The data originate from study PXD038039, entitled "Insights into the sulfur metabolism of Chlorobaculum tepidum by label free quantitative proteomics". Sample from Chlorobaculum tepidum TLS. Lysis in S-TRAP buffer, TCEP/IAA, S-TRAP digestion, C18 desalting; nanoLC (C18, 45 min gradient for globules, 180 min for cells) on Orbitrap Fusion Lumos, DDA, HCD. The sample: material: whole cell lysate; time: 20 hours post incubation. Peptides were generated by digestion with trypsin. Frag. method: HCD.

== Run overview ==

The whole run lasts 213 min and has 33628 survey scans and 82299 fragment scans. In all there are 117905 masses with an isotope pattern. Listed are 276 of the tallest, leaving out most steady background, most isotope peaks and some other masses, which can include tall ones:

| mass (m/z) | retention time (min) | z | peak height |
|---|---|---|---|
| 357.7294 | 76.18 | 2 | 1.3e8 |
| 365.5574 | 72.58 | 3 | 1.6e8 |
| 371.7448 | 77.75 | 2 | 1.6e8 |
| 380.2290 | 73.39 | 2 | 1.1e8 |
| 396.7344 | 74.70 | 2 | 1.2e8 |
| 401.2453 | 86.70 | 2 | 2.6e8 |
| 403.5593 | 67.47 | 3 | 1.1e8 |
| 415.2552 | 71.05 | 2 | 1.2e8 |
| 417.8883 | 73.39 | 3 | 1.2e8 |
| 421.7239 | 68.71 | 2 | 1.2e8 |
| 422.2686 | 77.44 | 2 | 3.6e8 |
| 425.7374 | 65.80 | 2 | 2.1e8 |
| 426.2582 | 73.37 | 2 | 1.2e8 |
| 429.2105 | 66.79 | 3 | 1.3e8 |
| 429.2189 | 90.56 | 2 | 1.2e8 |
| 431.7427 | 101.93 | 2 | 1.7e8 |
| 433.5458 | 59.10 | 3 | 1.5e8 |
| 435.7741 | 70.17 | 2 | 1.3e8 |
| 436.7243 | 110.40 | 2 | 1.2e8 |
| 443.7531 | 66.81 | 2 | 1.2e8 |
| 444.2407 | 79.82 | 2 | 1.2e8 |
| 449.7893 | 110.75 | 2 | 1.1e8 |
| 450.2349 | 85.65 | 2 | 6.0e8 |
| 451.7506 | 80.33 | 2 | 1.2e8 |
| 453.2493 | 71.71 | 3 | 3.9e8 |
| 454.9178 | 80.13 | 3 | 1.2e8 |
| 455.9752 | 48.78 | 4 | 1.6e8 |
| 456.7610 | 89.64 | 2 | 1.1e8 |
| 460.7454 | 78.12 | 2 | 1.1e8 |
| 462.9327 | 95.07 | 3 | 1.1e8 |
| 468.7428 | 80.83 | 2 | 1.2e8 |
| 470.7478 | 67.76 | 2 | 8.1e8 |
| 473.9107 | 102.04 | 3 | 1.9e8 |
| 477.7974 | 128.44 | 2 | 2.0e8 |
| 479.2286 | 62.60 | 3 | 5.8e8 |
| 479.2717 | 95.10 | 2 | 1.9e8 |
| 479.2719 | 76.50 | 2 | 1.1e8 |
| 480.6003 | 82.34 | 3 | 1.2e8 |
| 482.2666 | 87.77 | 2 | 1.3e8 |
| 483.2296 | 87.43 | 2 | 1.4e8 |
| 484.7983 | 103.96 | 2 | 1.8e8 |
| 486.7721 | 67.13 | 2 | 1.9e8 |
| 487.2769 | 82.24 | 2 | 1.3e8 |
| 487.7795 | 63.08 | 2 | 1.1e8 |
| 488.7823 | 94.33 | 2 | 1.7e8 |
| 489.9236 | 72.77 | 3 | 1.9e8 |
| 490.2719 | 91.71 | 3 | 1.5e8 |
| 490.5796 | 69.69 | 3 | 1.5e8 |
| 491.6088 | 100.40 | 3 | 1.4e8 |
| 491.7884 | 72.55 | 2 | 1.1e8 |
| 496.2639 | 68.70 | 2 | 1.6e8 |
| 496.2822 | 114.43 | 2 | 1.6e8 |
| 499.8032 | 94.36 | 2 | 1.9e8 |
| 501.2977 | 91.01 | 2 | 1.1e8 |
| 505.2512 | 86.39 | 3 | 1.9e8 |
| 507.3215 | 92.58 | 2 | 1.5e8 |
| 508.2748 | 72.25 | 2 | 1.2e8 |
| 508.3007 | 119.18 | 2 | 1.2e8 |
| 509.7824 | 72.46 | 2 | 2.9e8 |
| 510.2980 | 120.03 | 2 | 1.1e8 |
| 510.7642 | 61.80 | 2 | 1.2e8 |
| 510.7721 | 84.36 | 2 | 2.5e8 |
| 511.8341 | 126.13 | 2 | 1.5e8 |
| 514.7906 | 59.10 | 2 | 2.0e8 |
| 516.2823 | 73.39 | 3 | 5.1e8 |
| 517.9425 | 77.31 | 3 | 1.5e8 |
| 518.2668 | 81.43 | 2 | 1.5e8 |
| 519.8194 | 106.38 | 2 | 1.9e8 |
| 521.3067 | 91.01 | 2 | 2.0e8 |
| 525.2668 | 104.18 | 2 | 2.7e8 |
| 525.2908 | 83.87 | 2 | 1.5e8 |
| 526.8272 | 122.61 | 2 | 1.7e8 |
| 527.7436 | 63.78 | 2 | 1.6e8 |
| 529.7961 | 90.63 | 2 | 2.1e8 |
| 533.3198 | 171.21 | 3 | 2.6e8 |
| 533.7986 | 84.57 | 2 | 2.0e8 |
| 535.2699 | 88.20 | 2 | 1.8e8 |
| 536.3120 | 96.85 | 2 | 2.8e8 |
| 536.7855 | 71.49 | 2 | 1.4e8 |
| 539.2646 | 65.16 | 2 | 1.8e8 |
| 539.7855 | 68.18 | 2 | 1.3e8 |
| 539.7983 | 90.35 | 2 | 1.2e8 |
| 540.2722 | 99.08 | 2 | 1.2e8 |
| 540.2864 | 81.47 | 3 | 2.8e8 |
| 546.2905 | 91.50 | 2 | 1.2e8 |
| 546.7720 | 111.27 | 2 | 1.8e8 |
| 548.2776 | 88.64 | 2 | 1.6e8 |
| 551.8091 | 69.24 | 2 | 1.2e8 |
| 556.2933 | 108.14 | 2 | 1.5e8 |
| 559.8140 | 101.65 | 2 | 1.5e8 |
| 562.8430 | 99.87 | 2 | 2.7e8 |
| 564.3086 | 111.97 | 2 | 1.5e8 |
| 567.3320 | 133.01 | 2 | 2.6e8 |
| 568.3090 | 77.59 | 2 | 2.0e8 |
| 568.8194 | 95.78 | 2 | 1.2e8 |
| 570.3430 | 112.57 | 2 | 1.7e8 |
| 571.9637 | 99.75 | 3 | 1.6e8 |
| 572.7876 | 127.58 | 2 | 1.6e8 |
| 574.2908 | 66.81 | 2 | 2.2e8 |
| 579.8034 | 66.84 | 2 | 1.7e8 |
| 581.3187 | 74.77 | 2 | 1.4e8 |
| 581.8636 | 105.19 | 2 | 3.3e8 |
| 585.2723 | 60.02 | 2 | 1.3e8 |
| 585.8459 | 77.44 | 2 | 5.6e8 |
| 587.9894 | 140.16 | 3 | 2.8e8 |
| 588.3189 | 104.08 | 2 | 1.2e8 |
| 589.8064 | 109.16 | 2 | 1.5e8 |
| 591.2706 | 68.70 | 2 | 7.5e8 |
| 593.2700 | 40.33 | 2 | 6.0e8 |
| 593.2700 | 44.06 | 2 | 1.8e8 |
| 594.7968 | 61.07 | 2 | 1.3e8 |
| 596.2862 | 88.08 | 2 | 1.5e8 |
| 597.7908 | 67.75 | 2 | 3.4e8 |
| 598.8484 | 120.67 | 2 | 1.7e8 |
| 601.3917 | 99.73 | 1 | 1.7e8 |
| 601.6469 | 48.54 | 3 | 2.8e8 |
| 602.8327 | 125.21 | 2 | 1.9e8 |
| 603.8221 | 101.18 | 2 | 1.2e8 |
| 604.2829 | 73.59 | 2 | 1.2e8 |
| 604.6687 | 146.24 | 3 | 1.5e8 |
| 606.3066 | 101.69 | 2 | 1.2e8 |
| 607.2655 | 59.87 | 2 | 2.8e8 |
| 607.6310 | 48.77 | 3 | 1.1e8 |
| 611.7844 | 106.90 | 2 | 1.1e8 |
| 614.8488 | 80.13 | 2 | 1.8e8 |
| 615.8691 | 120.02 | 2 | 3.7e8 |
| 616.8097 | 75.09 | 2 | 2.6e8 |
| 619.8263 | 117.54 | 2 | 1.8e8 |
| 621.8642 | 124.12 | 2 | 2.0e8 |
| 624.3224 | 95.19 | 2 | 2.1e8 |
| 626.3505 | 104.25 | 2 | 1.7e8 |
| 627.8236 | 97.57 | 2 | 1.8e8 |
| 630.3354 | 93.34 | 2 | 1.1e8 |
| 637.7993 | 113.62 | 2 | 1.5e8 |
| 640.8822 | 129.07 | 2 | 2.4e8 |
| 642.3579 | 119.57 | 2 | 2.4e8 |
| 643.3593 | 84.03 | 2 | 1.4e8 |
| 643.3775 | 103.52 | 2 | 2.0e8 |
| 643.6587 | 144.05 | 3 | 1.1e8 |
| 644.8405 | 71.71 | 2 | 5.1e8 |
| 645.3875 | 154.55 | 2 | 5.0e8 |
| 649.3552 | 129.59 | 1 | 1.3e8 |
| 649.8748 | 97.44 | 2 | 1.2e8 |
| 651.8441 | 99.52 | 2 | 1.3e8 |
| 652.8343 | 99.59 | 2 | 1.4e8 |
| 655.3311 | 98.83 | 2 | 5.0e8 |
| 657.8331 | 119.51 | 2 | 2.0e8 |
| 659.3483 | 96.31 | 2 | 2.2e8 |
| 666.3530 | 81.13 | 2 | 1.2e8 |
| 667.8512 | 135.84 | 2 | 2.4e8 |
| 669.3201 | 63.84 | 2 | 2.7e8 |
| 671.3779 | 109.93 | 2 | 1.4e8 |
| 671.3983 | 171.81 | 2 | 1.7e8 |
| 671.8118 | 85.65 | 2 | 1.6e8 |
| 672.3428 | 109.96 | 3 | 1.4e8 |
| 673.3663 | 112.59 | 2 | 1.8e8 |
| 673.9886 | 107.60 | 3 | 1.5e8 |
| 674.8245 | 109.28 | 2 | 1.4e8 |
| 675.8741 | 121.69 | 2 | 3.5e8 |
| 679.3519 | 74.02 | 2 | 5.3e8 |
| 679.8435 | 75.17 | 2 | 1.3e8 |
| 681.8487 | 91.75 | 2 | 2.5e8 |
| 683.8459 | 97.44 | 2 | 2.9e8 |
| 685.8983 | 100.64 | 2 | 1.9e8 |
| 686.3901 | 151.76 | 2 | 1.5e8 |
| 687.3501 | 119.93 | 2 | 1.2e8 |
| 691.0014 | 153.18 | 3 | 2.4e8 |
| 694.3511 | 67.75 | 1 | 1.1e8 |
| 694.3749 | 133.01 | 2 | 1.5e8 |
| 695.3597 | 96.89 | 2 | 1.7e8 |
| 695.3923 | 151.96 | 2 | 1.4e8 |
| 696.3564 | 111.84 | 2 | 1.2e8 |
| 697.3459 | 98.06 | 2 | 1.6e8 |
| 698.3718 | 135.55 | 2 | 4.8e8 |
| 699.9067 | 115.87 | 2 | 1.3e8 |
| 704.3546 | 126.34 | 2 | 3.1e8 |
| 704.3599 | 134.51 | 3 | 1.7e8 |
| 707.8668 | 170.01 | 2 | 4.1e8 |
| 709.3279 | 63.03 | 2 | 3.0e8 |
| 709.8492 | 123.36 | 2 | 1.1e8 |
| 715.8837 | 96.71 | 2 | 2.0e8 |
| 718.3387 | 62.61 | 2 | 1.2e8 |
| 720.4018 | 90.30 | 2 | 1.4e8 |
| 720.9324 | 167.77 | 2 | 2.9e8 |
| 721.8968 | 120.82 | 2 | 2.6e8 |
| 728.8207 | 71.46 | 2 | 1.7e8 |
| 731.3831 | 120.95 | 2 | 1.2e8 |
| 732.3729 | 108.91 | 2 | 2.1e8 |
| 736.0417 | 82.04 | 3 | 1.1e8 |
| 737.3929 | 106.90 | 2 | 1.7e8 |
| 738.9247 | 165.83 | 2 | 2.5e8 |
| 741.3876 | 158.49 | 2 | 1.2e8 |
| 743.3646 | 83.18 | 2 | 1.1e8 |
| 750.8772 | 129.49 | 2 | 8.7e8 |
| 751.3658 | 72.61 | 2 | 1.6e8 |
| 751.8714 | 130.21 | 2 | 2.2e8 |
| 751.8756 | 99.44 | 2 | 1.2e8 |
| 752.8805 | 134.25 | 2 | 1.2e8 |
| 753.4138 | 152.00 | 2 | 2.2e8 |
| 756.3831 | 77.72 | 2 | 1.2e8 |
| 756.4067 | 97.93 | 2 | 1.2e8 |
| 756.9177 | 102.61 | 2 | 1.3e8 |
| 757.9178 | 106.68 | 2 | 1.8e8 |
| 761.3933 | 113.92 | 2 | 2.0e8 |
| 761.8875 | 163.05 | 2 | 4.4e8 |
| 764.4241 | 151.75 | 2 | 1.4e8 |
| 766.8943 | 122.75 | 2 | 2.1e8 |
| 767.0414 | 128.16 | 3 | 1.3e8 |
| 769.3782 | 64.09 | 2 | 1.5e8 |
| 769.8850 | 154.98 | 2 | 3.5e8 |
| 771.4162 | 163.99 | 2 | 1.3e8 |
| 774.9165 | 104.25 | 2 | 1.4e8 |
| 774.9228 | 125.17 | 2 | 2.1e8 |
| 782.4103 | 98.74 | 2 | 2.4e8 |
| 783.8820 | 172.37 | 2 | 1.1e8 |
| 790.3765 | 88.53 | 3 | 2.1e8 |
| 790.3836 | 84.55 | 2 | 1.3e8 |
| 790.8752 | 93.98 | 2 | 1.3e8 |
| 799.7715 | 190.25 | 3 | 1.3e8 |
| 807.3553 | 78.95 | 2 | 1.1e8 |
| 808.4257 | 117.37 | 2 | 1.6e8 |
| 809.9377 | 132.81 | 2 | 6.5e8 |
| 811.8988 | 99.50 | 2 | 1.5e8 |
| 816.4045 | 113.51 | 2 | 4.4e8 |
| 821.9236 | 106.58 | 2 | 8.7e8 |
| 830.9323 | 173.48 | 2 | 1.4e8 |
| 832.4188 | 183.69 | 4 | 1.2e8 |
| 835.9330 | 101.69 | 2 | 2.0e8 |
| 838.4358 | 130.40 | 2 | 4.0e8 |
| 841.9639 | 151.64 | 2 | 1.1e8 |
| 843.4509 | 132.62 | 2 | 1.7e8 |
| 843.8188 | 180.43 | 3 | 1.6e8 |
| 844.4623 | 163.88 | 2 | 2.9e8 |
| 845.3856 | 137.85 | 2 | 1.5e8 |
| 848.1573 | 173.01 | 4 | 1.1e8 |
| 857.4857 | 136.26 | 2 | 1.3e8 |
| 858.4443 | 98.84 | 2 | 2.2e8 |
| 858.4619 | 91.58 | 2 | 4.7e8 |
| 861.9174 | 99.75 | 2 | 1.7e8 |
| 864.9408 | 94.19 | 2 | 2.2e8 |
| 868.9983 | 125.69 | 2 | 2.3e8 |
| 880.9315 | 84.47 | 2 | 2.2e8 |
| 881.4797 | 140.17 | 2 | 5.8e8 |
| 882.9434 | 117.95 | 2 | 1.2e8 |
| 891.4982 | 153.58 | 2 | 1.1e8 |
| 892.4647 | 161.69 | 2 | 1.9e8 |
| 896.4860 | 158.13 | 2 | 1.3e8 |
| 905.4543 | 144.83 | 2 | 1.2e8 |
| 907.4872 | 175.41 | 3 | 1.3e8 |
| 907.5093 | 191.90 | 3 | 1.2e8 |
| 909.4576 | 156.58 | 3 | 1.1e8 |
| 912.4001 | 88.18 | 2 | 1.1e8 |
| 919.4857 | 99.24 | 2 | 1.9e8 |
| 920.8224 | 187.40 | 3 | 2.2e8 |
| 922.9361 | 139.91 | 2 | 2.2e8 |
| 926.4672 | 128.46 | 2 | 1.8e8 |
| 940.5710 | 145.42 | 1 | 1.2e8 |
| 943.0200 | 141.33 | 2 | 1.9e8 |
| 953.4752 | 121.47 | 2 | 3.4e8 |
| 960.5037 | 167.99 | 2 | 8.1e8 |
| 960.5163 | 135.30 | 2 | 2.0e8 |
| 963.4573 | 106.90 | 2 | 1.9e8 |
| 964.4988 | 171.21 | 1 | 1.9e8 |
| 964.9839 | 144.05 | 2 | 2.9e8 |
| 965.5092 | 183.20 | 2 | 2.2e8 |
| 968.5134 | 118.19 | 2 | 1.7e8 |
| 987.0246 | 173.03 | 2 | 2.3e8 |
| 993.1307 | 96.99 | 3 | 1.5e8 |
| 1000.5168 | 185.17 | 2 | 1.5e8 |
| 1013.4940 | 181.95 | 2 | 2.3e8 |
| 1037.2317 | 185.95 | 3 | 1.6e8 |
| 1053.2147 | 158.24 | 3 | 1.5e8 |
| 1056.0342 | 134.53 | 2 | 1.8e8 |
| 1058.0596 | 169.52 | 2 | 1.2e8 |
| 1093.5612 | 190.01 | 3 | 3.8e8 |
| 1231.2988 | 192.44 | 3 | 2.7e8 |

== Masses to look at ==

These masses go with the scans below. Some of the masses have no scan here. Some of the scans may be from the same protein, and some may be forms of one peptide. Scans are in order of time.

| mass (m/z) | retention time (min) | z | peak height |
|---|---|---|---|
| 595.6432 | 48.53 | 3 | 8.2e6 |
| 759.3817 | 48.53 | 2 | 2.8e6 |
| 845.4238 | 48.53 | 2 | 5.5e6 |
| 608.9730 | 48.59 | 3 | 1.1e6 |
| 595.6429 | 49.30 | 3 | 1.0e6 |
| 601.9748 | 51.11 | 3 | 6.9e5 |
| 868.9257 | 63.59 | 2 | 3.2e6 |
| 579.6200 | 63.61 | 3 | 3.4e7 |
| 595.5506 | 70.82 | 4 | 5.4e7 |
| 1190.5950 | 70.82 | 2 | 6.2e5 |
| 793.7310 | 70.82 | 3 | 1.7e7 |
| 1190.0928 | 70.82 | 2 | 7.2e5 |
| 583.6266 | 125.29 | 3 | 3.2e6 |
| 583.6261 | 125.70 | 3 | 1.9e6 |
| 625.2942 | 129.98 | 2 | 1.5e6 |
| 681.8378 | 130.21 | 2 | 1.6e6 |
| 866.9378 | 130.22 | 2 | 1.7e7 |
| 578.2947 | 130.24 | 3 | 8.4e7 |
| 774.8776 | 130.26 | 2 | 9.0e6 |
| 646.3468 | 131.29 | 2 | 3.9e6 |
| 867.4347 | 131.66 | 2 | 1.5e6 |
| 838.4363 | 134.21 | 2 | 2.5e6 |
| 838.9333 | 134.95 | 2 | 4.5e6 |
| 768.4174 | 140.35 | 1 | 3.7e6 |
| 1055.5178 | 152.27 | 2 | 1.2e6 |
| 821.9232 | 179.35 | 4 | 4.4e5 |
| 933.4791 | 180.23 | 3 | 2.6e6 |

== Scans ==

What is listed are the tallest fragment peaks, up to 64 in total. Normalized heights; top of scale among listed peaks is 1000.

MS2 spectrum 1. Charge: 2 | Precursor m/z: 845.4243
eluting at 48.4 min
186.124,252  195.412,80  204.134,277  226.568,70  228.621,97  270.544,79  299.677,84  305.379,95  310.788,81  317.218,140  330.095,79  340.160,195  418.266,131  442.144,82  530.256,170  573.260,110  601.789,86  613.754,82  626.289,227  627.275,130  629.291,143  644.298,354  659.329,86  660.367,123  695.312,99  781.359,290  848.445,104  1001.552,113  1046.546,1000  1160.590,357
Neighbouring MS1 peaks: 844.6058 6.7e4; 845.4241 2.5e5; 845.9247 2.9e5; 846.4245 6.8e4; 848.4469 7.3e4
ID: ATGDGKNPTSTNQTLGK [90%]
Protein: Porin domain-containing protein (CT0893, Q8KE01)
Annotation: 204.134 y2 | 317.218 y3 | 418.266 y4 | 660.367 y6 | 848.445 y8 | 1046.546 y10 | 1160.590 y11 | 530.256 b6 | 644.298 b7 | 186.124 y2-H2O | 626.289 b7-H2O | 627.275 b7-NH3 | 629.291 PTSTNQ internal

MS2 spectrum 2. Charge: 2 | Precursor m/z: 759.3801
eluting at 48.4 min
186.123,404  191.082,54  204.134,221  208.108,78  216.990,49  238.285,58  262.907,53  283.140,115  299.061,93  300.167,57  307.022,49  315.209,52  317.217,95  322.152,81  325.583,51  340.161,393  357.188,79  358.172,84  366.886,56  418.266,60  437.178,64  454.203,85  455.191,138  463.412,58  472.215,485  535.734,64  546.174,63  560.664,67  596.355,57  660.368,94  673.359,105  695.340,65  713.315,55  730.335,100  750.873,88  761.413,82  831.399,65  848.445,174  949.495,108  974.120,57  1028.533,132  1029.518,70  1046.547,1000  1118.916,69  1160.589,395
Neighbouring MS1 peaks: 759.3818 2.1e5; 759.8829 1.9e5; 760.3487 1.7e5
Relative to scan 1, the neutral mass is about 172.09 Da lighter. The two peak together, so the shorter may have broken off the longer in the ion source. The peaks in common include scan 1's y2, y3, y4, y6, y8, y10 and y11. Moved by the same mass: that scan's b6 to 358.172 (b4 here), b7 to 472.215 (b5 here).
ID: GDGKNPTSTNQTLGK [99%]
Protein: Porin domain-containing protein (CT0893, Q8KE01)
Annotation: 204.134 y2 | 317.217 y3 | 418.266 y4 | 660.368 y6 | 761.413 y7 | 848.445 y8 | 949.495 y9 | 1046.547 y10 | 1160.589 y11 | 673.359 y13²⁺ | 358.172 b4 | 472.215 b5 | 186.123 y2-H2O | 1028.533 y10-H2O | 1029.518 y10-NH3 | 340.161 b4-H2O | 454.203 b5-H2O | 455.191 b5-NH3 | 750.873 precursor-NH3²⁺ | 300.167 GKN internal

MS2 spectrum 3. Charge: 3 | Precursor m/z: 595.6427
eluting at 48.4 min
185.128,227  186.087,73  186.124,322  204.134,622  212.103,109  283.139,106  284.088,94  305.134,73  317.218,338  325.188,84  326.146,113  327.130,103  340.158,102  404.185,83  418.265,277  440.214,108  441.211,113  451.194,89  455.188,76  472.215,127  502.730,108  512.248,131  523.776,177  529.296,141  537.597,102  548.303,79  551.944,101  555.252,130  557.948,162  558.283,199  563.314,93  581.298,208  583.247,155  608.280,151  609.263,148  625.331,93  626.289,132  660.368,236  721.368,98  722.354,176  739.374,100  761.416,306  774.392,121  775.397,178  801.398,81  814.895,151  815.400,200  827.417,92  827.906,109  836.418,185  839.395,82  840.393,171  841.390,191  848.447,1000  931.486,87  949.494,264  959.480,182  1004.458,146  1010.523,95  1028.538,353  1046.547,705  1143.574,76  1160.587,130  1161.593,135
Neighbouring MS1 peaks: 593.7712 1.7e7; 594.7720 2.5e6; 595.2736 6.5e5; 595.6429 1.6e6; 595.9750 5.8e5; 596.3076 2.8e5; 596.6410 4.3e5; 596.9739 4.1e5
ID: LATGD[-18.0106]GKNPTSTNQTLGK [45%] or LAT[-18.0106]GDGKNPTSTNQTLGK [40%] or other [15%]
Positional isomers that this scan does not fully resolve.
Protein: Porin domain-containing protein (CT0893, Q8KE01), if the peptide is right
Annotation under the best match: 204.134 y2 | 317.218 y3 | 418.265 y4 | 660.368 y6 | 761.416 y7 | 848.447 y8 | 949.494 y9 | 1046.547 y10 | 523.776 y10²⁺ | 1160.587 y11 | 557.948 y17³⁺ | 185.128 b2 | 440.214 b5 | 625.331 b7 | 739.374 b8 | 836.418 b9 | 186.124 y2-H2O | 529.296 y5-NH3 | 931.486 y9-H2O | 1028.538 y10-H2O | 827.417 y17-H2O²⁺ | 827.906 y17-NH3²⁺ | 325.188 b4-H2O | 721.368 b8-H2O | 212.103 NP internal | 283.139 D[-18.0106]GK internal | 327.130 ATGD[-18.0106] internal | 558.283 y17³⁺ isotope | 1161.593 y11 isotope

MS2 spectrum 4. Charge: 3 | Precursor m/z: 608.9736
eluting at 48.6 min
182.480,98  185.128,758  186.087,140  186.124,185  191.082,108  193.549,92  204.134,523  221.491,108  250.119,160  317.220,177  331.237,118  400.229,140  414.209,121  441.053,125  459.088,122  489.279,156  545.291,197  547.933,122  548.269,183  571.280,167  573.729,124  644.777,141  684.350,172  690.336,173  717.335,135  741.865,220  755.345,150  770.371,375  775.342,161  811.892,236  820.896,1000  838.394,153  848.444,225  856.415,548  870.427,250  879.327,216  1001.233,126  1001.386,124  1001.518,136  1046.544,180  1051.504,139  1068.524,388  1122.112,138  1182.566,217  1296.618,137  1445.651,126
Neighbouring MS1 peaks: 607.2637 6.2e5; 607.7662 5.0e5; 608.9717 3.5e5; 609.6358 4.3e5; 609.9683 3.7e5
ID: no confident match

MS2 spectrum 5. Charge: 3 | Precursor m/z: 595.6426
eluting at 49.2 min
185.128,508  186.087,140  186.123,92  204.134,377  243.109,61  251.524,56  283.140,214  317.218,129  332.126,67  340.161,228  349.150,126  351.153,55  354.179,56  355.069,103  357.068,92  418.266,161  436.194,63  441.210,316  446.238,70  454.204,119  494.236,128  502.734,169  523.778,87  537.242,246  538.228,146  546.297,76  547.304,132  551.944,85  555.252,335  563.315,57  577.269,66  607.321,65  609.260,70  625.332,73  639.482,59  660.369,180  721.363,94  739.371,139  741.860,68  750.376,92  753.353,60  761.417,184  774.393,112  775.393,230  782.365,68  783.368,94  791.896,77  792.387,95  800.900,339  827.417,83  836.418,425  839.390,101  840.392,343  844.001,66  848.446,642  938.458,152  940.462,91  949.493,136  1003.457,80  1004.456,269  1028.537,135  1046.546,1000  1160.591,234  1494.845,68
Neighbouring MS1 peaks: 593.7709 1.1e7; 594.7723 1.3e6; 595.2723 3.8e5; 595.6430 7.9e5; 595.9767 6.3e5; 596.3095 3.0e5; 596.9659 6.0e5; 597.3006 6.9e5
Relative to scan 1, the neutral mass is about 95.07 Da heavier. The peaks in common include that scan's y2, y3, y4, y6, y8, y10 and y11. Moved by the same mass: that scan's b6 to 625.332 (b7 here), b7 to 739.371 (b8 here).
ID: LATGD[-18.0106]GKNPTSTNQTLGK [80%] or other [20%]
Protein: Porin domain-containing protein (CT0893, Q8KE01), if the peptide is right
Annotation: 204.134 y2 | 317.218 y3 | 418.266 y4 | 660.369 y6 | 761.417 y7 | 848.446 y8 | 949.493 y9 | 1046.546 y10 | 523.778 y10²⁺ | 1160.591 y11 | 750.376 y15²⁺ | 800.900 y16²⁺ | 185.128 b2 | 625.332 b7 | 739.371 b8 | 836.418 b9 | 186.123 y2-H2O | 1028.537 y10-H2O | 741.860 y15-NH3²⁺ | 791.896 y16-H2O²⁺ | 792.387 y16-NH3²⁺ | 827.417 y17-H2O²⁺ | 607.321 b7-H2O | 721.363 b8-H2O | 243.109 NQ internal | 283.140 D[-18.0106]GK internal | 340.161 GD[-18.0106]GK internal

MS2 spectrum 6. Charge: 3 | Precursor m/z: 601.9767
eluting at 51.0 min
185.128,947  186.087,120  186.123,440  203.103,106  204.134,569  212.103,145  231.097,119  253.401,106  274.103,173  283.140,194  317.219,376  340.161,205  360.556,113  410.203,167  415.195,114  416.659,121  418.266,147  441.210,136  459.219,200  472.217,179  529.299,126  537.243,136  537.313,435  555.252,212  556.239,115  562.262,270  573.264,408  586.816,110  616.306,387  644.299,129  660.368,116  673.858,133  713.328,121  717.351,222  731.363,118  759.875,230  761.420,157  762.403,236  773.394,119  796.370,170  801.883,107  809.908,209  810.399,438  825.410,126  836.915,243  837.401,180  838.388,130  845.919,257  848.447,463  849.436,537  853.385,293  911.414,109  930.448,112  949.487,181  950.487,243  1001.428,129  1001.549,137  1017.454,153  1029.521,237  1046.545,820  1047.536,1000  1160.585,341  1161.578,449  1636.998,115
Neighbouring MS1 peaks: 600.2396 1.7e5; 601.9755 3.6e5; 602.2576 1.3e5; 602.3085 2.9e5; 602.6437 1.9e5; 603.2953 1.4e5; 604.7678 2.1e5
Relative to scan 1, this peptide measures about 114.07 Da heavier. Shared peaks include that scan's y2, y3, y4, y6, y8 and y10.
ID: LATGDGKN[+0.9840]PTSTNQTLGK [65%] or LATGDGKNPTSTN[+0.9840]QTLGK [10%] or other [25%]
Positional isomers that this scan does not fully resolve.
Protein: Porin domain-containing protein (CT0893, Q8KE01), if the peptide is right
Annotation under the best match: 204.134 y2 | 317.219 y3 | 418.266 y4 | 660.368 y6 | 761.420 y7 | 848.447 y8 | 949.487 y9 | 1046.545 y10 | 1161.578 y11 | 731.363 y14²⁺ | 759.875 y15²⁺ | 810.399 y16²⁺ | 845.919 y17²⁺ | 185.128 b2 | 186.123 y2-H2O | 529.299 y5-NH3 | 1029.521 y10-NH3 | 801.883 y16-NH3²⁺ | 836.915 y17-H2O²⁺ | 838.388 b9-NH3 | 274.103 TGD internal

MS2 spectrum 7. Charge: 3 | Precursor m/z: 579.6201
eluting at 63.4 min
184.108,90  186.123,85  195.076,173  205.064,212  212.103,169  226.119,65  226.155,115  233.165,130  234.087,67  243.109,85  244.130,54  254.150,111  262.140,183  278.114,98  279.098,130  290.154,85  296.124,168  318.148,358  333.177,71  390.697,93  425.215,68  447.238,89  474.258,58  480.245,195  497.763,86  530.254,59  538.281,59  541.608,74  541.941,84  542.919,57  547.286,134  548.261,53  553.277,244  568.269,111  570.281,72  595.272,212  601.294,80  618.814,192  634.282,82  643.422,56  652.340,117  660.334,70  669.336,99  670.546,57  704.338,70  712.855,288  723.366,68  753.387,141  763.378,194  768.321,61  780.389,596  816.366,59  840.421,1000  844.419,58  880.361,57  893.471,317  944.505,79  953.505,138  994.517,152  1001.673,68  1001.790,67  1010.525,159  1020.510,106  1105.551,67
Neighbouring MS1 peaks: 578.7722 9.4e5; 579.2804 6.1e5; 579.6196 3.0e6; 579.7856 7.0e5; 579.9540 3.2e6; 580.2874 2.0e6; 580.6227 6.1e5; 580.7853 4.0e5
ID: NPTSTNQTLGKDFADK [99%]
Protein: Porin domain-containing protein (CT0893, Q8KE01)
Annotation: 262.140 y2 | 333.177 y3 | 480.245 y4 | 595.272 y5 | 723.366 y6 | 780.389 y7 | 390.697 y7²⁺ | 893.471 y8 | 447.238 y8²⁺ | 994.517 y9 | 497.763 y9²⁺ | 618.814 y11²⁺ | 669.336 y12²⁺ | 712.855 y13²⁺ | 763.378 y14²⁺ | 541.608 y15³⁺ | 212.103 b2 | 244.130 y2-H2O | 1105.551 y10-NH3 | 553.277 y10-NH3²⁺ | 660.334 y12-H2O²⁺ | 704.338 y13-NH3²⁺ | 195.076 b2-NH3 | 296.124 b3-NH3 | 184.108 a2 | 186.123 GK internal | 243.109 NQ internal | 541.941 y15³⁺ isotope

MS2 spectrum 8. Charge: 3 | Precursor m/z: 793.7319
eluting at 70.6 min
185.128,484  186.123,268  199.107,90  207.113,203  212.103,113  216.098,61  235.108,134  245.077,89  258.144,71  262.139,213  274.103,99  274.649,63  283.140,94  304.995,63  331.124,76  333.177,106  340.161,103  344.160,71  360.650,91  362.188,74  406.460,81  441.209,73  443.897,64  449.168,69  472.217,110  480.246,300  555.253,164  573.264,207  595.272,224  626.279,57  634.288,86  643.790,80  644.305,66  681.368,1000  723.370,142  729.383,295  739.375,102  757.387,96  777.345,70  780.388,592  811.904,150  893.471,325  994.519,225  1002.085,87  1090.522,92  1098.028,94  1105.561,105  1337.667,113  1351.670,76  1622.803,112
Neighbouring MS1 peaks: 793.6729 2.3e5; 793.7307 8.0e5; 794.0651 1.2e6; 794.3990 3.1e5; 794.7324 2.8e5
Relative to scan 7, the neutral mass is about 642.34 Da heavier. The peaks in common include that scan's y2, y3, y4, y5, y6, y7, y8 and y9.
ID: LATGDGKNPTSTNQTLGKDFADK [99%]
Protein: Porin domain-containing protein (CT0893, Q8KE01)
Annotation: 262.139 y2 | 333.177 y3 | 480.246 y4 | 595.272 y5 | 723.370 y6 | 362.188 y6²⁺ | 780.388 y7 | 893.471 y8 | 994.519 y9 | 1337.667 y12 | 1622.803 y15 | 811.904 y15²⁺ | 1098.028 y21²⁺ | 185.128 b2 | 757.387 b8 | 1105.561 y10-NH3 | 739.375 b8-H2O | 186.123 GK internal | 199.107 PT internal | 212.103 NP internal | 216.098 TN internal | 274.103 TGD internal | 331.124 TGDG internal | 449.168 DFAD internal

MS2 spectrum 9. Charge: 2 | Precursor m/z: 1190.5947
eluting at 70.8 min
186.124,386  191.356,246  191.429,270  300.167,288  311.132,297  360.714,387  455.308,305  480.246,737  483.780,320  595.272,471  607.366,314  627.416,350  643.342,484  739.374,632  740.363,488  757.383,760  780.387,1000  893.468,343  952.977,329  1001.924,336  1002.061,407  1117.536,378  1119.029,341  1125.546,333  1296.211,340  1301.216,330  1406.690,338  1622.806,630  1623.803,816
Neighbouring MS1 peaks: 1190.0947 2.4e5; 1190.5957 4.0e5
ID: LATGDGKNPTSTNQTLGKDFADK selected as M+1 [90%]
Protein: Porin domain-containing protein (CT0893, Q8KE01)
Annotation: 480.246 y4 | 595.272 y5 | 780.387 y7 | 893.468 y8 | 1622.806 y15 | 643.342 b7 | 757.383 b8 | 1406.690 y13-H2O | 952.977 y18-NH3²⁺ | 739.374 b8-H2O | 740.363 b8-NH3 | 1125.546 b12-H2O | 186.124 GK internal | 300.167 GKN internal | 1623.803 y15 isotope

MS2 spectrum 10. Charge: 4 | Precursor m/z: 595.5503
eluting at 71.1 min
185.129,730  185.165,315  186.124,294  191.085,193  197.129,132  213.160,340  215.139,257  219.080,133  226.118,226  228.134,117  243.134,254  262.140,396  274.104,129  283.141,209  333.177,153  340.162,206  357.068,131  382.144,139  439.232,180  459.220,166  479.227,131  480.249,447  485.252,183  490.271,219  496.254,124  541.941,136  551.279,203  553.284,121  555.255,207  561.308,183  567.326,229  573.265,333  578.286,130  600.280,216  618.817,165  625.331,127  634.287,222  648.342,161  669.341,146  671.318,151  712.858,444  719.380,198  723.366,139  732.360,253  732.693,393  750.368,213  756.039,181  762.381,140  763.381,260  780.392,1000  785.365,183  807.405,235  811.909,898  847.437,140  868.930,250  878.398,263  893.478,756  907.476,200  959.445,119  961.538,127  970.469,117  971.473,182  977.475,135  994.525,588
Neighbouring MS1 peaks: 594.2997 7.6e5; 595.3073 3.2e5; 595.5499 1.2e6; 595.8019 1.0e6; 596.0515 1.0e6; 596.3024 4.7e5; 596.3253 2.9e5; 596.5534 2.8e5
Same neutral mass as scan 8, in a different charge state. The peaks in common include that scan's y2, y3, y4, y6, y7, y8, y9 and y15²⁺.
ID: LATGDGKNPTSTNQTLGKDFADK [99%]
Protein: Porin domain-containing protein (CT0893, Q8KE01)
Annotation: 262.140 y2 | 333.177 y3 | 480.249 y4 | 723.366 y6 | 780.392 y7 | 893.478 y8 | 994.525 y9 | 618.817 y11²⁺ | 669.341 y12²⁺ | 712.858 y13²⁺ | 763.381 y14²⁺ | 811.909 y15²⁺ | 868.930 y16²⁺ | 732.360 y21³⁺ | 756.039 y22³⁺ | 185.129 b2 | 762.381 y7-H2O | 553.284 y10-NH3²⁺ | 625.331 b7-H2O | 186.124 GK internal | 197.129 TL-H2O internal | 215.139 TL internal | 274.104 TGD internal | 732.693 y21³⁺ isotope

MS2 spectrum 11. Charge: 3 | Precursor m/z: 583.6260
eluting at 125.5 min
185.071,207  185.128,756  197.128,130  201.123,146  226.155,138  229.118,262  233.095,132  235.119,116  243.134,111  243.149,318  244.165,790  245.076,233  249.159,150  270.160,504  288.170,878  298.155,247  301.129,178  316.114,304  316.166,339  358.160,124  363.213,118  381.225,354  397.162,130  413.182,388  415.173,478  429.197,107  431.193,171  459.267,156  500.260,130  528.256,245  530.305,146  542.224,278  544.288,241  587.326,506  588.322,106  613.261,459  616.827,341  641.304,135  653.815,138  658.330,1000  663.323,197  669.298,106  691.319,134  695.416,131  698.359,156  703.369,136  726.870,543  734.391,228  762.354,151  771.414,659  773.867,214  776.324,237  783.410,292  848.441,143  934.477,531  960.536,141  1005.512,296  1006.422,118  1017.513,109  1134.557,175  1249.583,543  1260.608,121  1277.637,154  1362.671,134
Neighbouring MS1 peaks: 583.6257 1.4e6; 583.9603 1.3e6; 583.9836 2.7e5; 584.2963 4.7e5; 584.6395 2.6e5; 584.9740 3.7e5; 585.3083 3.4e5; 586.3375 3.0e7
ID: AIW[+15.9949]LDEAYINYHPK [70%] or other [30%]
Protein: Porin domain-containing protein (CT0893, Q8KE01), if the peptide is right
Annotation: 244.165 y2 | 381.225 y3 | 544.288 y4 | 658.330 y5 | 771.414 y6 | 934.477 y7 | 1005.512 y8 | 1134.557 y9 | 1249.583 y10 | 1362.671 y11 | 185.128 b2 | 226.155 y2-H2O | 363.213 y3-H2O | 641.304 y5-NH3 | 773.867 y12-H2O²⁺ | 316.114 DEA internal | 358.160 LDE internal | 415.173 NYH internal | 429.197 LDEA internal | 431.193 W[+15.9949]LD internal | 528.256 INYH internal

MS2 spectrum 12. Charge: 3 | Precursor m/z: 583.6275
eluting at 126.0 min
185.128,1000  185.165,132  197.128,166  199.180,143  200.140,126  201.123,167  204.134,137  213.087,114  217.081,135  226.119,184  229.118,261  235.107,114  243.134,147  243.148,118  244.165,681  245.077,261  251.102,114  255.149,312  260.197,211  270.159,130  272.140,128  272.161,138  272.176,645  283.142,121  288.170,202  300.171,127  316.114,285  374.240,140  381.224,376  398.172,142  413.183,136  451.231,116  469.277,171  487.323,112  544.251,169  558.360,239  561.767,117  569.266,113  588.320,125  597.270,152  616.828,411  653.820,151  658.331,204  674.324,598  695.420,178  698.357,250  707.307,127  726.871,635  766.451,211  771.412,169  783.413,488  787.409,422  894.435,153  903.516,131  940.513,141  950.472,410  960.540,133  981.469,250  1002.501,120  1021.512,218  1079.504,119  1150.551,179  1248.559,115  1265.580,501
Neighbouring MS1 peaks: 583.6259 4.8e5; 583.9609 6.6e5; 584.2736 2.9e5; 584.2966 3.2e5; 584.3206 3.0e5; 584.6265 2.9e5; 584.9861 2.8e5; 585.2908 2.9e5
ID: AIWLDEAYINYH[+15.9949]PK [25%] or other [75%]
Protein: Porin domain-containing protein (CT0893, Q8KE01), if the peptide is right
Annotation: 244.165 y2 | 674.324 y5 | 787.409 y6 | 950.472 y7 | 1021.512 y8 | 1150.551 y9 | 1265.580 y10 | 185.128 b2 | 1248.559 y10-NH3 | 316.114 DEA internal | 544.251 INYH[+15.9949] internal

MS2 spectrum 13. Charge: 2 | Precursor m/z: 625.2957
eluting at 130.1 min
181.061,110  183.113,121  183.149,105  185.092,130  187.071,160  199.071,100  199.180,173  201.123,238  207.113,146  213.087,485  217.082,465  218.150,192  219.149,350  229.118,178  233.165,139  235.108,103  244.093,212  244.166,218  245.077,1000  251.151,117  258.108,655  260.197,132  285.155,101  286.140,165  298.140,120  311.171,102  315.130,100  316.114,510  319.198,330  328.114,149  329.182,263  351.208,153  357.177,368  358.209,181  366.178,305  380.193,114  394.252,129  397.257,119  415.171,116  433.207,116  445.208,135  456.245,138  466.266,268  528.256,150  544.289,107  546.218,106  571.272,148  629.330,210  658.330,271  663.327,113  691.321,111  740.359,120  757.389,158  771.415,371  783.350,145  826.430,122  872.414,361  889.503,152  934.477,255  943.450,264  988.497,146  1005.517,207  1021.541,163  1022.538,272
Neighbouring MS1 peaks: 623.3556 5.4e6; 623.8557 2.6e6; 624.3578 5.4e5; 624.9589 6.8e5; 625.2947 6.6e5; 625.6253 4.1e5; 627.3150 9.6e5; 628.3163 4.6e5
ID: DEAYINYHPK [99%]
Protein: Porin domain-containing protein (CT0893, Q8KE01)
Annotation: 244.166 y2 | 544.289 y4 | 658.330 y5 | 771.415 y6 | 934.477 y7 | 1005.517 y8 | 245.077 b2 | 316.114 b3 | 988.497 y8-NH3 | 217.082 a2 | 415.171 NYH internal | 528.256 INYH internal

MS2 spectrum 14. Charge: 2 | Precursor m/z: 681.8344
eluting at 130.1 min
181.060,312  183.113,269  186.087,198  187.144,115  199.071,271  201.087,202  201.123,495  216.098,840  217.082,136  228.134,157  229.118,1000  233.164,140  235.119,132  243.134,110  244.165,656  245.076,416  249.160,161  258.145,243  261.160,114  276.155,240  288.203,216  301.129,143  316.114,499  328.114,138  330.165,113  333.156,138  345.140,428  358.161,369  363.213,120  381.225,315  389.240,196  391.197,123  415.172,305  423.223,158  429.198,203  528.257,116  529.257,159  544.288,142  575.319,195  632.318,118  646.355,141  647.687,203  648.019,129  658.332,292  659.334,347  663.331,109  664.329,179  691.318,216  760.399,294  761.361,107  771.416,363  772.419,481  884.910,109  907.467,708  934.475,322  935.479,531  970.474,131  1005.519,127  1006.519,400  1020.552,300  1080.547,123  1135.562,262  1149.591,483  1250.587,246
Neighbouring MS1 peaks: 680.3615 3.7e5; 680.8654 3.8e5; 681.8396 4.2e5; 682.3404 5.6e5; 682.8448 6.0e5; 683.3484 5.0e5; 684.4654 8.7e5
Relative to scan 13, this peptide measures about 113.08 Da heavier. The peaks in common include that scan's y2, y4, y5, y6, y7 and y8. Moved by the same mass: that scan's b2 to 358.161 (b3 here), b3 to 429.198 (b4 here).
ID: LDEAYINYHPK [99%]
Protein: Porin domain-containing protein (CT0893, Q8KE01)
Annotation: 244.165 y2 | 381.225 y3 | 544.288 y4 | 658.332 y5 | 771.416 y6 | 934.475 y7 | 1005.519 y8 | 229.118 b2 | 358.161 b3 | 429.198 b4 | 363.213 y3-H2O | 201.123 a2 | 330.165 a3 | 316.114 DEA internal | 391.197 YIN internal | 415.172 NYH internal | 528.257 INYH internal

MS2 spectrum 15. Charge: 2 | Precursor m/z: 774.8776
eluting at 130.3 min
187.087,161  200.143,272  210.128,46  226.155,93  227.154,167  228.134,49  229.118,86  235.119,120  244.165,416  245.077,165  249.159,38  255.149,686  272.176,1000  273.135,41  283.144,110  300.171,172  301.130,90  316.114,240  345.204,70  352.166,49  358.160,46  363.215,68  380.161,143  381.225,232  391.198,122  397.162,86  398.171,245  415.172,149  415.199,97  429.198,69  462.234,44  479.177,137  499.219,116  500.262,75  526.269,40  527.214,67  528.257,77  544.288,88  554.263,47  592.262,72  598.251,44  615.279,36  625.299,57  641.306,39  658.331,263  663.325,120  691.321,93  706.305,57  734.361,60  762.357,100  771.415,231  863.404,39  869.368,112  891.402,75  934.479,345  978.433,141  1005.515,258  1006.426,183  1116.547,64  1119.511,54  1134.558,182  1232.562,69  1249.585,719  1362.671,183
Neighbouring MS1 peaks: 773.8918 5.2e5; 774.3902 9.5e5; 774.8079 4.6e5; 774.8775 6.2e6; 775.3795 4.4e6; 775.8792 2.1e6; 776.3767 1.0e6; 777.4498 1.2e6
Relative to scan 14, this peptide measures about 186.09 Da heavier. The peaks in common include scan 14's y2, y3, y4, y5, y6, y7 and y8. Shifted by that mass: that scan's b2 to 415.199 (b3 here), b4 to 615.279 (b5 here).
ID: WLDEAYINYHPK [99%]
Protein: Porin domain-containing protein (CT0893, Q8KE01)
Annotation: 244.165 y2 | 381.225 y3 | 544.288 y4 | 658.331 y5 | 771.415 y6 | 934.479 y7 | 1005.515 y8 | 1134.558 y9 | 1249.585 y10 | 625.299 y10²⁺ | 1362.671 y11 | 300.171 b2 | 415.199 b3 | 615.279 b5 | 226.155 y2-H2O | 363.215 y3-H2O | 641.306 y5-NH3 | 1116.547 y9-H2O | 1232.562 y10-NH3 | 272.176 a2 | 228.134 IN internal | 229.118 LD internal | 235.119 HP internal | 245.077 DE internal | 273.135 YH-CO internal | 301.130 YH internal | 316.114 DEA internal | 358.160 LDE internal | 391.198 YIN internal | 415.172 NYH internal | 429.198 LDEA internal | 462.234 AYIN internal | 479.177 DEAY internal | 528.257 INYH internal | 554.263 YINY internal

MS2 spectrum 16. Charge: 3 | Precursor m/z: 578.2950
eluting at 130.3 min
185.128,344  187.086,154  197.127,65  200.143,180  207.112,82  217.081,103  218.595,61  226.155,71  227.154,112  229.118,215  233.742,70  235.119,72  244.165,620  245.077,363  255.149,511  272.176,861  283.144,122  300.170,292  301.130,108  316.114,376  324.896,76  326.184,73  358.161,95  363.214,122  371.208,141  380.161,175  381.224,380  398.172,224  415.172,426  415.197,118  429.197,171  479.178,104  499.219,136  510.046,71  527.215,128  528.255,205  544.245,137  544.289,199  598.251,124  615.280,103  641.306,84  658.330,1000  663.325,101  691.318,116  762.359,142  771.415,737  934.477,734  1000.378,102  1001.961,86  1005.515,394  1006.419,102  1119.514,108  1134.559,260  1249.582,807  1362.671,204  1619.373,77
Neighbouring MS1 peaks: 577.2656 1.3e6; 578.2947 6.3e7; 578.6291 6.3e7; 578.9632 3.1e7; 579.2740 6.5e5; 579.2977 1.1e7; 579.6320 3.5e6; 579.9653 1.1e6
Relative to scan 15, this peptide measures about 184.12 Da heavier. The two peak together, so the shorter may have broken off the longer in the ion source. Recurring here: that scan's y4, y5, y6, y7, y8, y9, y10 and y11.
ID: AIWLDEAYINYHPK [99%]
Protein: Porin domain-containing protein (CT0893, Q8KE01)
Annotation: 244.165 y2 | 381.224 y3 | 544.289 y4 | 658.330 y5 | 771.415 y6 | 934.477 y7 | 1005.515 y8 | 1134.559 y9 | 1249.582 y10 | 1362.671 y11 | 185.128 b2 | 371.208 b3 | 226.155 y2-H2O | 363.214 y3-H2O | 641.306 y5-NH3 | 217.081 DE-CO internal | 229.118 LD internal | 235.119 HP internal | 245.077 DE internal | 272.176 IW-CO internal | 300.170 IW internal | 301.130 YH internal | 316.114 DEA internal | 358.161 LDE internal | 415.172 NYH internal | 415.197 WLD internal | 429.197 LDEA internal | 479.178 DEAY internal | 528.255 INYH internal

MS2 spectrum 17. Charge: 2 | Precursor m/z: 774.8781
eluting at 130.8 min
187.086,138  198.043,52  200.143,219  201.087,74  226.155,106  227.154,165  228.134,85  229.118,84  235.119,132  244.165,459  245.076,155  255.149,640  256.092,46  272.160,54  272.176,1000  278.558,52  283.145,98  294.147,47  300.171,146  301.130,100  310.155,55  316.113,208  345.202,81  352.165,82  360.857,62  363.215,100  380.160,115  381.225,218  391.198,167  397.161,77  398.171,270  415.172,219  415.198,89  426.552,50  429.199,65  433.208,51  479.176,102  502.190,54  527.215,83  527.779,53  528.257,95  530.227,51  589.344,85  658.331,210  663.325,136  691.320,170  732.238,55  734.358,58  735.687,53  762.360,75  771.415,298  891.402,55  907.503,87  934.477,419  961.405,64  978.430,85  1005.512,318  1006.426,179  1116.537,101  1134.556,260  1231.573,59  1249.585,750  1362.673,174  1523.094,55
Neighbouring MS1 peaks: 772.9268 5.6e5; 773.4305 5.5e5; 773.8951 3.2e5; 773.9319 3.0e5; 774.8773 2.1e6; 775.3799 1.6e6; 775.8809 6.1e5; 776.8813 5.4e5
The same precursor as scan 15. The peaks in common include scan 15's y3, y5, y6, y7, y8, y9, y10 and y11.
ID: WLDEAYINYHPK [99%]
Protein: Porin domain-containing protein (CT0893, Q8KE01)
Annotation: 244.165 y2 | 381.225 y3 | 658.331 y5 | 771.415 y6 | 934.477 y7 | 1005.512 y8 | 1134.556 y9 | 1249.585 y10 | 1362.673 y11 | 300.171 b2 | 415.198 b3 | 226.155 y2-H2O | 363.215 y3-H2O | 1116.537 y9-H2O | 1231.573 y10-H2O | 272.176 a2 | 201.087 EA internal | 228.134 IN internal | 229.118 LD internal | 235.119 HP internal | 245.076 DE internal | 301.130 YH internal | 316.113 DEA internal | 391.198 YIN internal | 415.172 NYH internal | 429.199 LDEA internal | 479.176 DEAY internal | 528.257 INYH internal

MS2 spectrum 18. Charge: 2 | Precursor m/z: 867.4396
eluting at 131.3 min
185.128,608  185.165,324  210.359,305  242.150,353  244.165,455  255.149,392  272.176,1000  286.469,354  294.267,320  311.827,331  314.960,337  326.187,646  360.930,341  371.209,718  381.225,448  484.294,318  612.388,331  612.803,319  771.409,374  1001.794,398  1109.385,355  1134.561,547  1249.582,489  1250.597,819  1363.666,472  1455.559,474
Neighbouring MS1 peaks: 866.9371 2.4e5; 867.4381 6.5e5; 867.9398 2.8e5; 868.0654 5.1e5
ID: AIWLDEAYINYHPK selected as M+1 [99%]
Protein: Porin domain-containing protein (CT0893, Q8KE01)
Annotation: 244.165 y2 | 381.225 y3 | 771.409 y6 | 1134.561 y9 | 1249.582 y10 | 185.128 b2 | 371.209 b3 | 484.294 b4

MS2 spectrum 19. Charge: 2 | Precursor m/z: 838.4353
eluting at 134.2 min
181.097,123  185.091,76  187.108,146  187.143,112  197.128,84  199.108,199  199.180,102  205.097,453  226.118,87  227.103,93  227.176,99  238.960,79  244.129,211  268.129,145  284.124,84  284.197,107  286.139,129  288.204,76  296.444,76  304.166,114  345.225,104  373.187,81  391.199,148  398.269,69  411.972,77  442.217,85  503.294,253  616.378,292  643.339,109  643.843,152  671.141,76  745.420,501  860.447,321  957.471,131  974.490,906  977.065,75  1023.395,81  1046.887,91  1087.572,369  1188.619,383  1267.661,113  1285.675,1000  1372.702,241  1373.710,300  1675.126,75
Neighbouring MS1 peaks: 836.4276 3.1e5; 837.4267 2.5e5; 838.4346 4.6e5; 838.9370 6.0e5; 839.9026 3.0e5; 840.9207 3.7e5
ID: FGVSPTINDELSAGLR [99%]
Protein: Porin domain-containing protein (CT0893, Q8KE01)
Annotation: 288.204 y2 | 345.225 y3 | 503.294 y5 | 616.378 y6 | 745.420 y7 | 860.447 y8 | 974.490 y9 | 1087.572 y10 | 1188.619 y11 | 1285.675 y12 | 643.339 y12²⁺ | 1372.702 y13 | 205.097 b2 | 304.166 b3 | 391.199 b4 | 957.471 y9-NH3 | 1267.661 y12-H2O | 373.187 b4-H2O | 181.097 PT-H2O internal | 185.091 SP internal | 187.108 VS internal | 199.108 PT internal | 226.118 GVS-H2O internal | 244.129 GVS internal | 268.129 SPT-H2O internal | 286.139 SPT internal | 643.843 y12²⁺ isotope | 1373.710 y13 isotope

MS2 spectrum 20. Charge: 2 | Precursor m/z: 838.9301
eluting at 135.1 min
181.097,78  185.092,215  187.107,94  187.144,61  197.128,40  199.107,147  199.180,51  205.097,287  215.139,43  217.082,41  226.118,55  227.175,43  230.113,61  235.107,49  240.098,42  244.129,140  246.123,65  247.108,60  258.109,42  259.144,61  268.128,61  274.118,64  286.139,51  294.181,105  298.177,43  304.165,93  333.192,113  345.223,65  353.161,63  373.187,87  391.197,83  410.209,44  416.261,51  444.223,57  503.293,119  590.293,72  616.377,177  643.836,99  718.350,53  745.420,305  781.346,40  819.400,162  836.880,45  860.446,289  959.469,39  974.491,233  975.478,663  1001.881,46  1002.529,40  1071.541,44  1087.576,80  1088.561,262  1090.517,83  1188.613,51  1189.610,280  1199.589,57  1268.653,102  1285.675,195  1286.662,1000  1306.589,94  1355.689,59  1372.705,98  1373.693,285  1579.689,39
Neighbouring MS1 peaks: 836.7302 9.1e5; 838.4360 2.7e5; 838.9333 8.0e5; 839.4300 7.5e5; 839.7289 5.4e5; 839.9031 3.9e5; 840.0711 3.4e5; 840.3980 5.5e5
Compared with scan 19, the neutral mass is about 0.99 Da heavier. The peaks in common include that scan's b2, b3, b4, y3, y5, y6, y7 and y8. Moved by the same mass, divided by the ion's charge: that scan's y9 to 975.478, y10 to 1088.561, y11 to 1189.610, y12 to 1286.662, y12²⁺ to 643.836.
ID: FGVSPTIN[+0.9840]DELSAGLR [95%]
Protein: Porin domain-containing protein (CT0893, Q8KE01)
Annotation: 345.223 y3 | 416.261 y4 | 503.293 y5 | 616.377 y6 | 745.420 y7 | 860.446 y8 | 975.478 y9 | 1088.561 y10 | 1189.610 y11 | 1286.662 y12 | 643.836 y12²⁺ | 1373.693 y13 | 205.097 b2 | 304.165 b3 | 391.197 b4 | 1071.541 y10-NH3 | 1268.653 y12-H2O | 1355.689 y13-H2O | 373.187 b4-H2O | 181.097 PT-H2O internal | 185.092 SP internal | 187.107 VS internal | 187.144 TI-CO internal | 197.128 TI-H2O internal | 199.107 PT internal | 215.139 TI internal | 226.118 GVS-H2O internal | 244.129 GVS internal | 268.128 SPT-H2O internal | 286.139 SPT internal

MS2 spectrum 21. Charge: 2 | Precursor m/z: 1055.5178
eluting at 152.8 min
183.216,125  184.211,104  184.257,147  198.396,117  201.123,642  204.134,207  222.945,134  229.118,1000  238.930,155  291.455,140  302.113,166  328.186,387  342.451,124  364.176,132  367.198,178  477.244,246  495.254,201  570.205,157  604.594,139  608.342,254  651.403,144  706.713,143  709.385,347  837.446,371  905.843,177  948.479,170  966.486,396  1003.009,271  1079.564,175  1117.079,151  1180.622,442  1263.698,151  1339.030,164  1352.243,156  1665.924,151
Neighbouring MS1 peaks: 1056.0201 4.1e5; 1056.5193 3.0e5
ID: DLVWDSDVTIEGATLQYGK [99%]
Protein: Porin domain-containing protein (CT0893, Q8KE01)
Annotation: 204.134 y2 | 367.198 y3 | 495.254 y4 | 608.342 y5 | 709.385 y6 | 837.446 y8 | 966.486 y9 | 1079.564 y10 | 1180.622 y11 | 229.118 b2 | 328.186 b3 | 477.244 y4-H2O | 948.479 y9-H2O | 201.123 a2 | 302.113 WD internal

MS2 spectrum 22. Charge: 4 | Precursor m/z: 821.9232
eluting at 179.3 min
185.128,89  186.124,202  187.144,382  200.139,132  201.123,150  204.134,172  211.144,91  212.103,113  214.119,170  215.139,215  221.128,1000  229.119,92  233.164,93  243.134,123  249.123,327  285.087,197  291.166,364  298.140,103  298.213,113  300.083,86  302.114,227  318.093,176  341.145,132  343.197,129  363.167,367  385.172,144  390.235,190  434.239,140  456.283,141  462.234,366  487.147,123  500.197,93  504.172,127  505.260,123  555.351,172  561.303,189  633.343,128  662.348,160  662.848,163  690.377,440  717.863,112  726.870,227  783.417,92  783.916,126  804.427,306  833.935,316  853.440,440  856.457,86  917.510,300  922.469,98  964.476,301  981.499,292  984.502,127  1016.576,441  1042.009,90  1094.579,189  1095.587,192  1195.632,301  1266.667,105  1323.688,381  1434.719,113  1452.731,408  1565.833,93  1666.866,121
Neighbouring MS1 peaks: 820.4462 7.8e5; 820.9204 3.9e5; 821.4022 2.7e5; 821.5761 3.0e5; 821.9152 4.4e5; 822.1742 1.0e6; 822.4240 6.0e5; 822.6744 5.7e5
ID: TFNVVKDLVWDSDVTIEGATLQYGKDVSGK [99%]
Protein: Porin domain-containing protein (CT0893, Q8KE01)
Annotation: 204.134 y2 | 291.166 y3 | 390.235 y4 | 505.260 y5 | 690.377 y7 | 853.440 y8 | 981.499 y9 | 1094.579 y10 | 1195.632 y11 | 1266.667 y12 | 1323.688 y13 | 662.348 y13²⁺ | 1452.731 y14 | 726.870 y14²⁺ | 783.417 y15²⁺ | 1666.866 y16 | 833.935 y16²⁺ | 984.502 y19²⁺ | 1042.009 y20²⁺ | 249.123 b2 | 363.167 b3 | 462.234 b4 | 561.303 b5 | 804.427 b7 | 917.510 b8 | 1016.576 b9 | 186.124 y2-H2O | 964.476 y9-NH3 | 1434.719 y14-H2O | 717.863 y14-H2O²⁺ | 221.128 a2 | 434.239 a4 | 187.144 TI-CO internal | 201.123 VT internal | 214.119 NV internal | 215.139 TI internal | 229.119 DL internal | 243.134 IE internal | 300.083 DSD-H2O internal | 302.114 WD internal | 318.093 DSD internal | 343.197 VKD internal | 456.283 VKDL internal | 504.172 WDSD internal | 662.848 y13²⁺ isotope | 783.916 y15²⁺ isotope | 1095.587 y10 isotope

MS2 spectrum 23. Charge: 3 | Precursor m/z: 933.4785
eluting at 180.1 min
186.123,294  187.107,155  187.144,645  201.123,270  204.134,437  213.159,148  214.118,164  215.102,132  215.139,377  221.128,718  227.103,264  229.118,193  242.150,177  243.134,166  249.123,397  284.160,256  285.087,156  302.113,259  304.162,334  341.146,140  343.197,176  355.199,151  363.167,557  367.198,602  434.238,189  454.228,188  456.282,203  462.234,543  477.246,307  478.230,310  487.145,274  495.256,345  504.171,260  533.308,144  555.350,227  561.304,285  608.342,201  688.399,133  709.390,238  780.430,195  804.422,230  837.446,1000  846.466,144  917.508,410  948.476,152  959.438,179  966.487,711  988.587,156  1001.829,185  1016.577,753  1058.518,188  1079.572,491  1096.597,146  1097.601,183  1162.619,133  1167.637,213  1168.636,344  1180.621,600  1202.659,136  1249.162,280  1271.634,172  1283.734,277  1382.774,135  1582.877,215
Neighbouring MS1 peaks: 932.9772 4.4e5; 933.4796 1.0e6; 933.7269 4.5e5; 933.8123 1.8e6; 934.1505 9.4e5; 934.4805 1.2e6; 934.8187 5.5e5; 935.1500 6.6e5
Compared with scan 22, the neutral mass is about 486.25 Da lighter. Recurring here: scan 22's b2, b3, b4, b5, b7, b8, b9 and y2. Moved by the same mass: scan 22's y8 to 367.198 (y3 here), y9 to 495.256 (y4 here), y10 to 608.342 (y5 here), y11 to 709.390 (y6 here), y12 to 780.430 (y7 here).
ID: TFNVVKDLVWDSDVTIEGATLQYGK [99%]
Protein: Porin domain-containing protein (CT0893, Q8KE01)
Annotation: 204.134 y2 | 367.198 y3 | 495.256 y4 | 608.342 y5 | 709.390 y6 | 355.199 y6²⁺ | 780.430 y7 | 837.446 y8 | 966.487 y9 | 1079.572 y10 | 1180.621 y11 | 249.123 b2 | 363.167 b3 | 462.234 b4 | 561.304 b5 | 804.422 b7 | 917.508 b8 | 1016.577 b9 | 1202.659 b10 | 186.123 y2-H2O | 187.107 y2-NH3 | 477.246 y4-H2O | 478.230 y4-NH3 | 948.476 y9-H2O | 1162.619 y11-H2O | 221.128 a2 | 434.238 a4 | 533.308 a5 | 988.587 a9 | 187.144 TI-CO internal | 201.123 VT internal | 213.159 LV internal | 214.118 NV internal | 215.102 DV internal | 215.139 TI internal | 229.118 DL internal | 242.150 LQ internal | 243.134 IE internal | 302.113 WD internal | 343.197 VKD internal | 456.282 VKDL internal | 504.171 WDSD internal

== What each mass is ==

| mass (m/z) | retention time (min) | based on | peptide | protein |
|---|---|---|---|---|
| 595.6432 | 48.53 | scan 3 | LATGD[-18.0106]GKNPTSTNQTLGK (only a guess) | Porin domain-containing protein (Q8KE01), if the peptide is right |
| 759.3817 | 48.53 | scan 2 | GDGKNPTSTNQTLGK | Porin domain-containing protein (Q8KE01) |
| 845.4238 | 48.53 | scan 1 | ATGDGKNPTSTNQTLGK | Porin domain-containing protein (Q8KE01) |
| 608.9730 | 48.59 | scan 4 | unassigned | - |
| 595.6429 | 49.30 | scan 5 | LATGD[-18.0106]GKNPTSTNQTLGK (uncertain) | Porin domain-containing protein (Q8KE01), if the peptide is right |
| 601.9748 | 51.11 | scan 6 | LATGDGKN[+0.9840]PTSTNQTLGK (uncertain) | Porin domain-containing protein (Q8KE01), if the peptide is right |
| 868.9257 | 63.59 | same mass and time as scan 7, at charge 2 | NPTSTNQTLGKDFADK | Porin domain-containing protein (Q8KE01) |
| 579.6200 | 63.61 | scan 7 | NPTSTNQTLGKDFADK | Porin domain-containing protein (Q8KE01) |
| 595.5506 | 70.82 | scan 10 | LATGDGKNPTSTNQTLGKDFADK | Porin domain-containing protein (Q8KE01) |
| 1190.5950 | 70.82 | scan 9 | LATGDGKNPTSTNQTLGKDFADK selected as M+1 | Porin domain-containing protein (Q8KE01) |
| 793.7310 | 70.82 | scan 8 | LATGDGKNPTSTNQTLGKDFADK | Porin domain-containing protein (Q8KE01) |
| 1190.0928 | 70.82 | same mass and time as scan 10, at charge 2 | LATGDGKNPTSTNQTLGKDFADK | Porin domain-containing protein (Q8KE01) |
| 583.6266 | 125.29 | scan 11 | AIW[+15.9949]LDEAYINYHPK (uncertain) | Porin domain-containing protein (Q8KE01), if the peptide is right |
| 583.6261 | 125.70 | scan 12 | AIWLDEAYINYH[+15.9949]PK (only a guess) | Porin domain-containing protein (Q8KE01), if the peptide is right |
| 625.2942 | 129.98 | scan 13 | DEAYINYHPK | Porin domain-containing protein (Q8KE01) |
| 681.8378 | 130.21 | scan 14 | LDEAYINYHPK | Porin domain-containing protein (Q8KE01) |
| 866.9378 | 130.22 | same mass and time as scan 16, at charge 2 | AIWLDEAYINYHPK | Porin domain-containing protein (Q8KE01) |
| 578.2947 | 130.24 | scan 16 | AIWLDEAYINYHPK | Porin domain-containing protein (Q8KE01) |
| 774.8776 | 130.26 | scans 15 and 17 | WLDEAYINYHPK | Porin domain-containing protein (Q8KE01) |
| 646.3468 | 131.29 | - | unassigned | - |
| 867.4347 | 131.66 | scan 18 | AIWLDEAYINYHPK selected as M+1 | Porin domain-containing protein (Q8KE01) |
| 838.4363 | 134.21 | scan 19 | FGVSPTINDELSAGLR | Porin domain-containing protein (Q8KE01) |
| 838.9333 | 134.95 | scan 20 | FGVSPTIN[+0.9840]DELSAGLR | Porin domain-containing protein (Q8KE01) |
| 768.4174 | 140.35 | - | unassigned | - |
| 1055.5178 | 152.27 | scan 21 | DLVWDSDVTIEGATLQYGK | Porin domain-containing protein (Q8KE01) |
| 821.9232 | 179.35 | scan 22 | TFNVVKDLVWDSDVTIEGATLQYGKDVSGK | Porin domain-containing protein (Q8KE01) |
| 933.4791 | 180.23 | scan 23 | TFNVVKDLVWDSDVTIEGATLQYGK | Porin domain-containing protein (Q8KE01) |

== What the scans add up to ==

- Scans 1, 2, 7, 8, 9, 10, 13, 14, 15, 16, 17, 18, 19, 20, 21, 22 and 23: 12 peptides of Porin domain-containing protein (CT0893, Q8KE01). These scans cover residues 82-134 and 152-181 of its 388 residues. Scans 3, 5, 6, 11 and 12 may belong here too.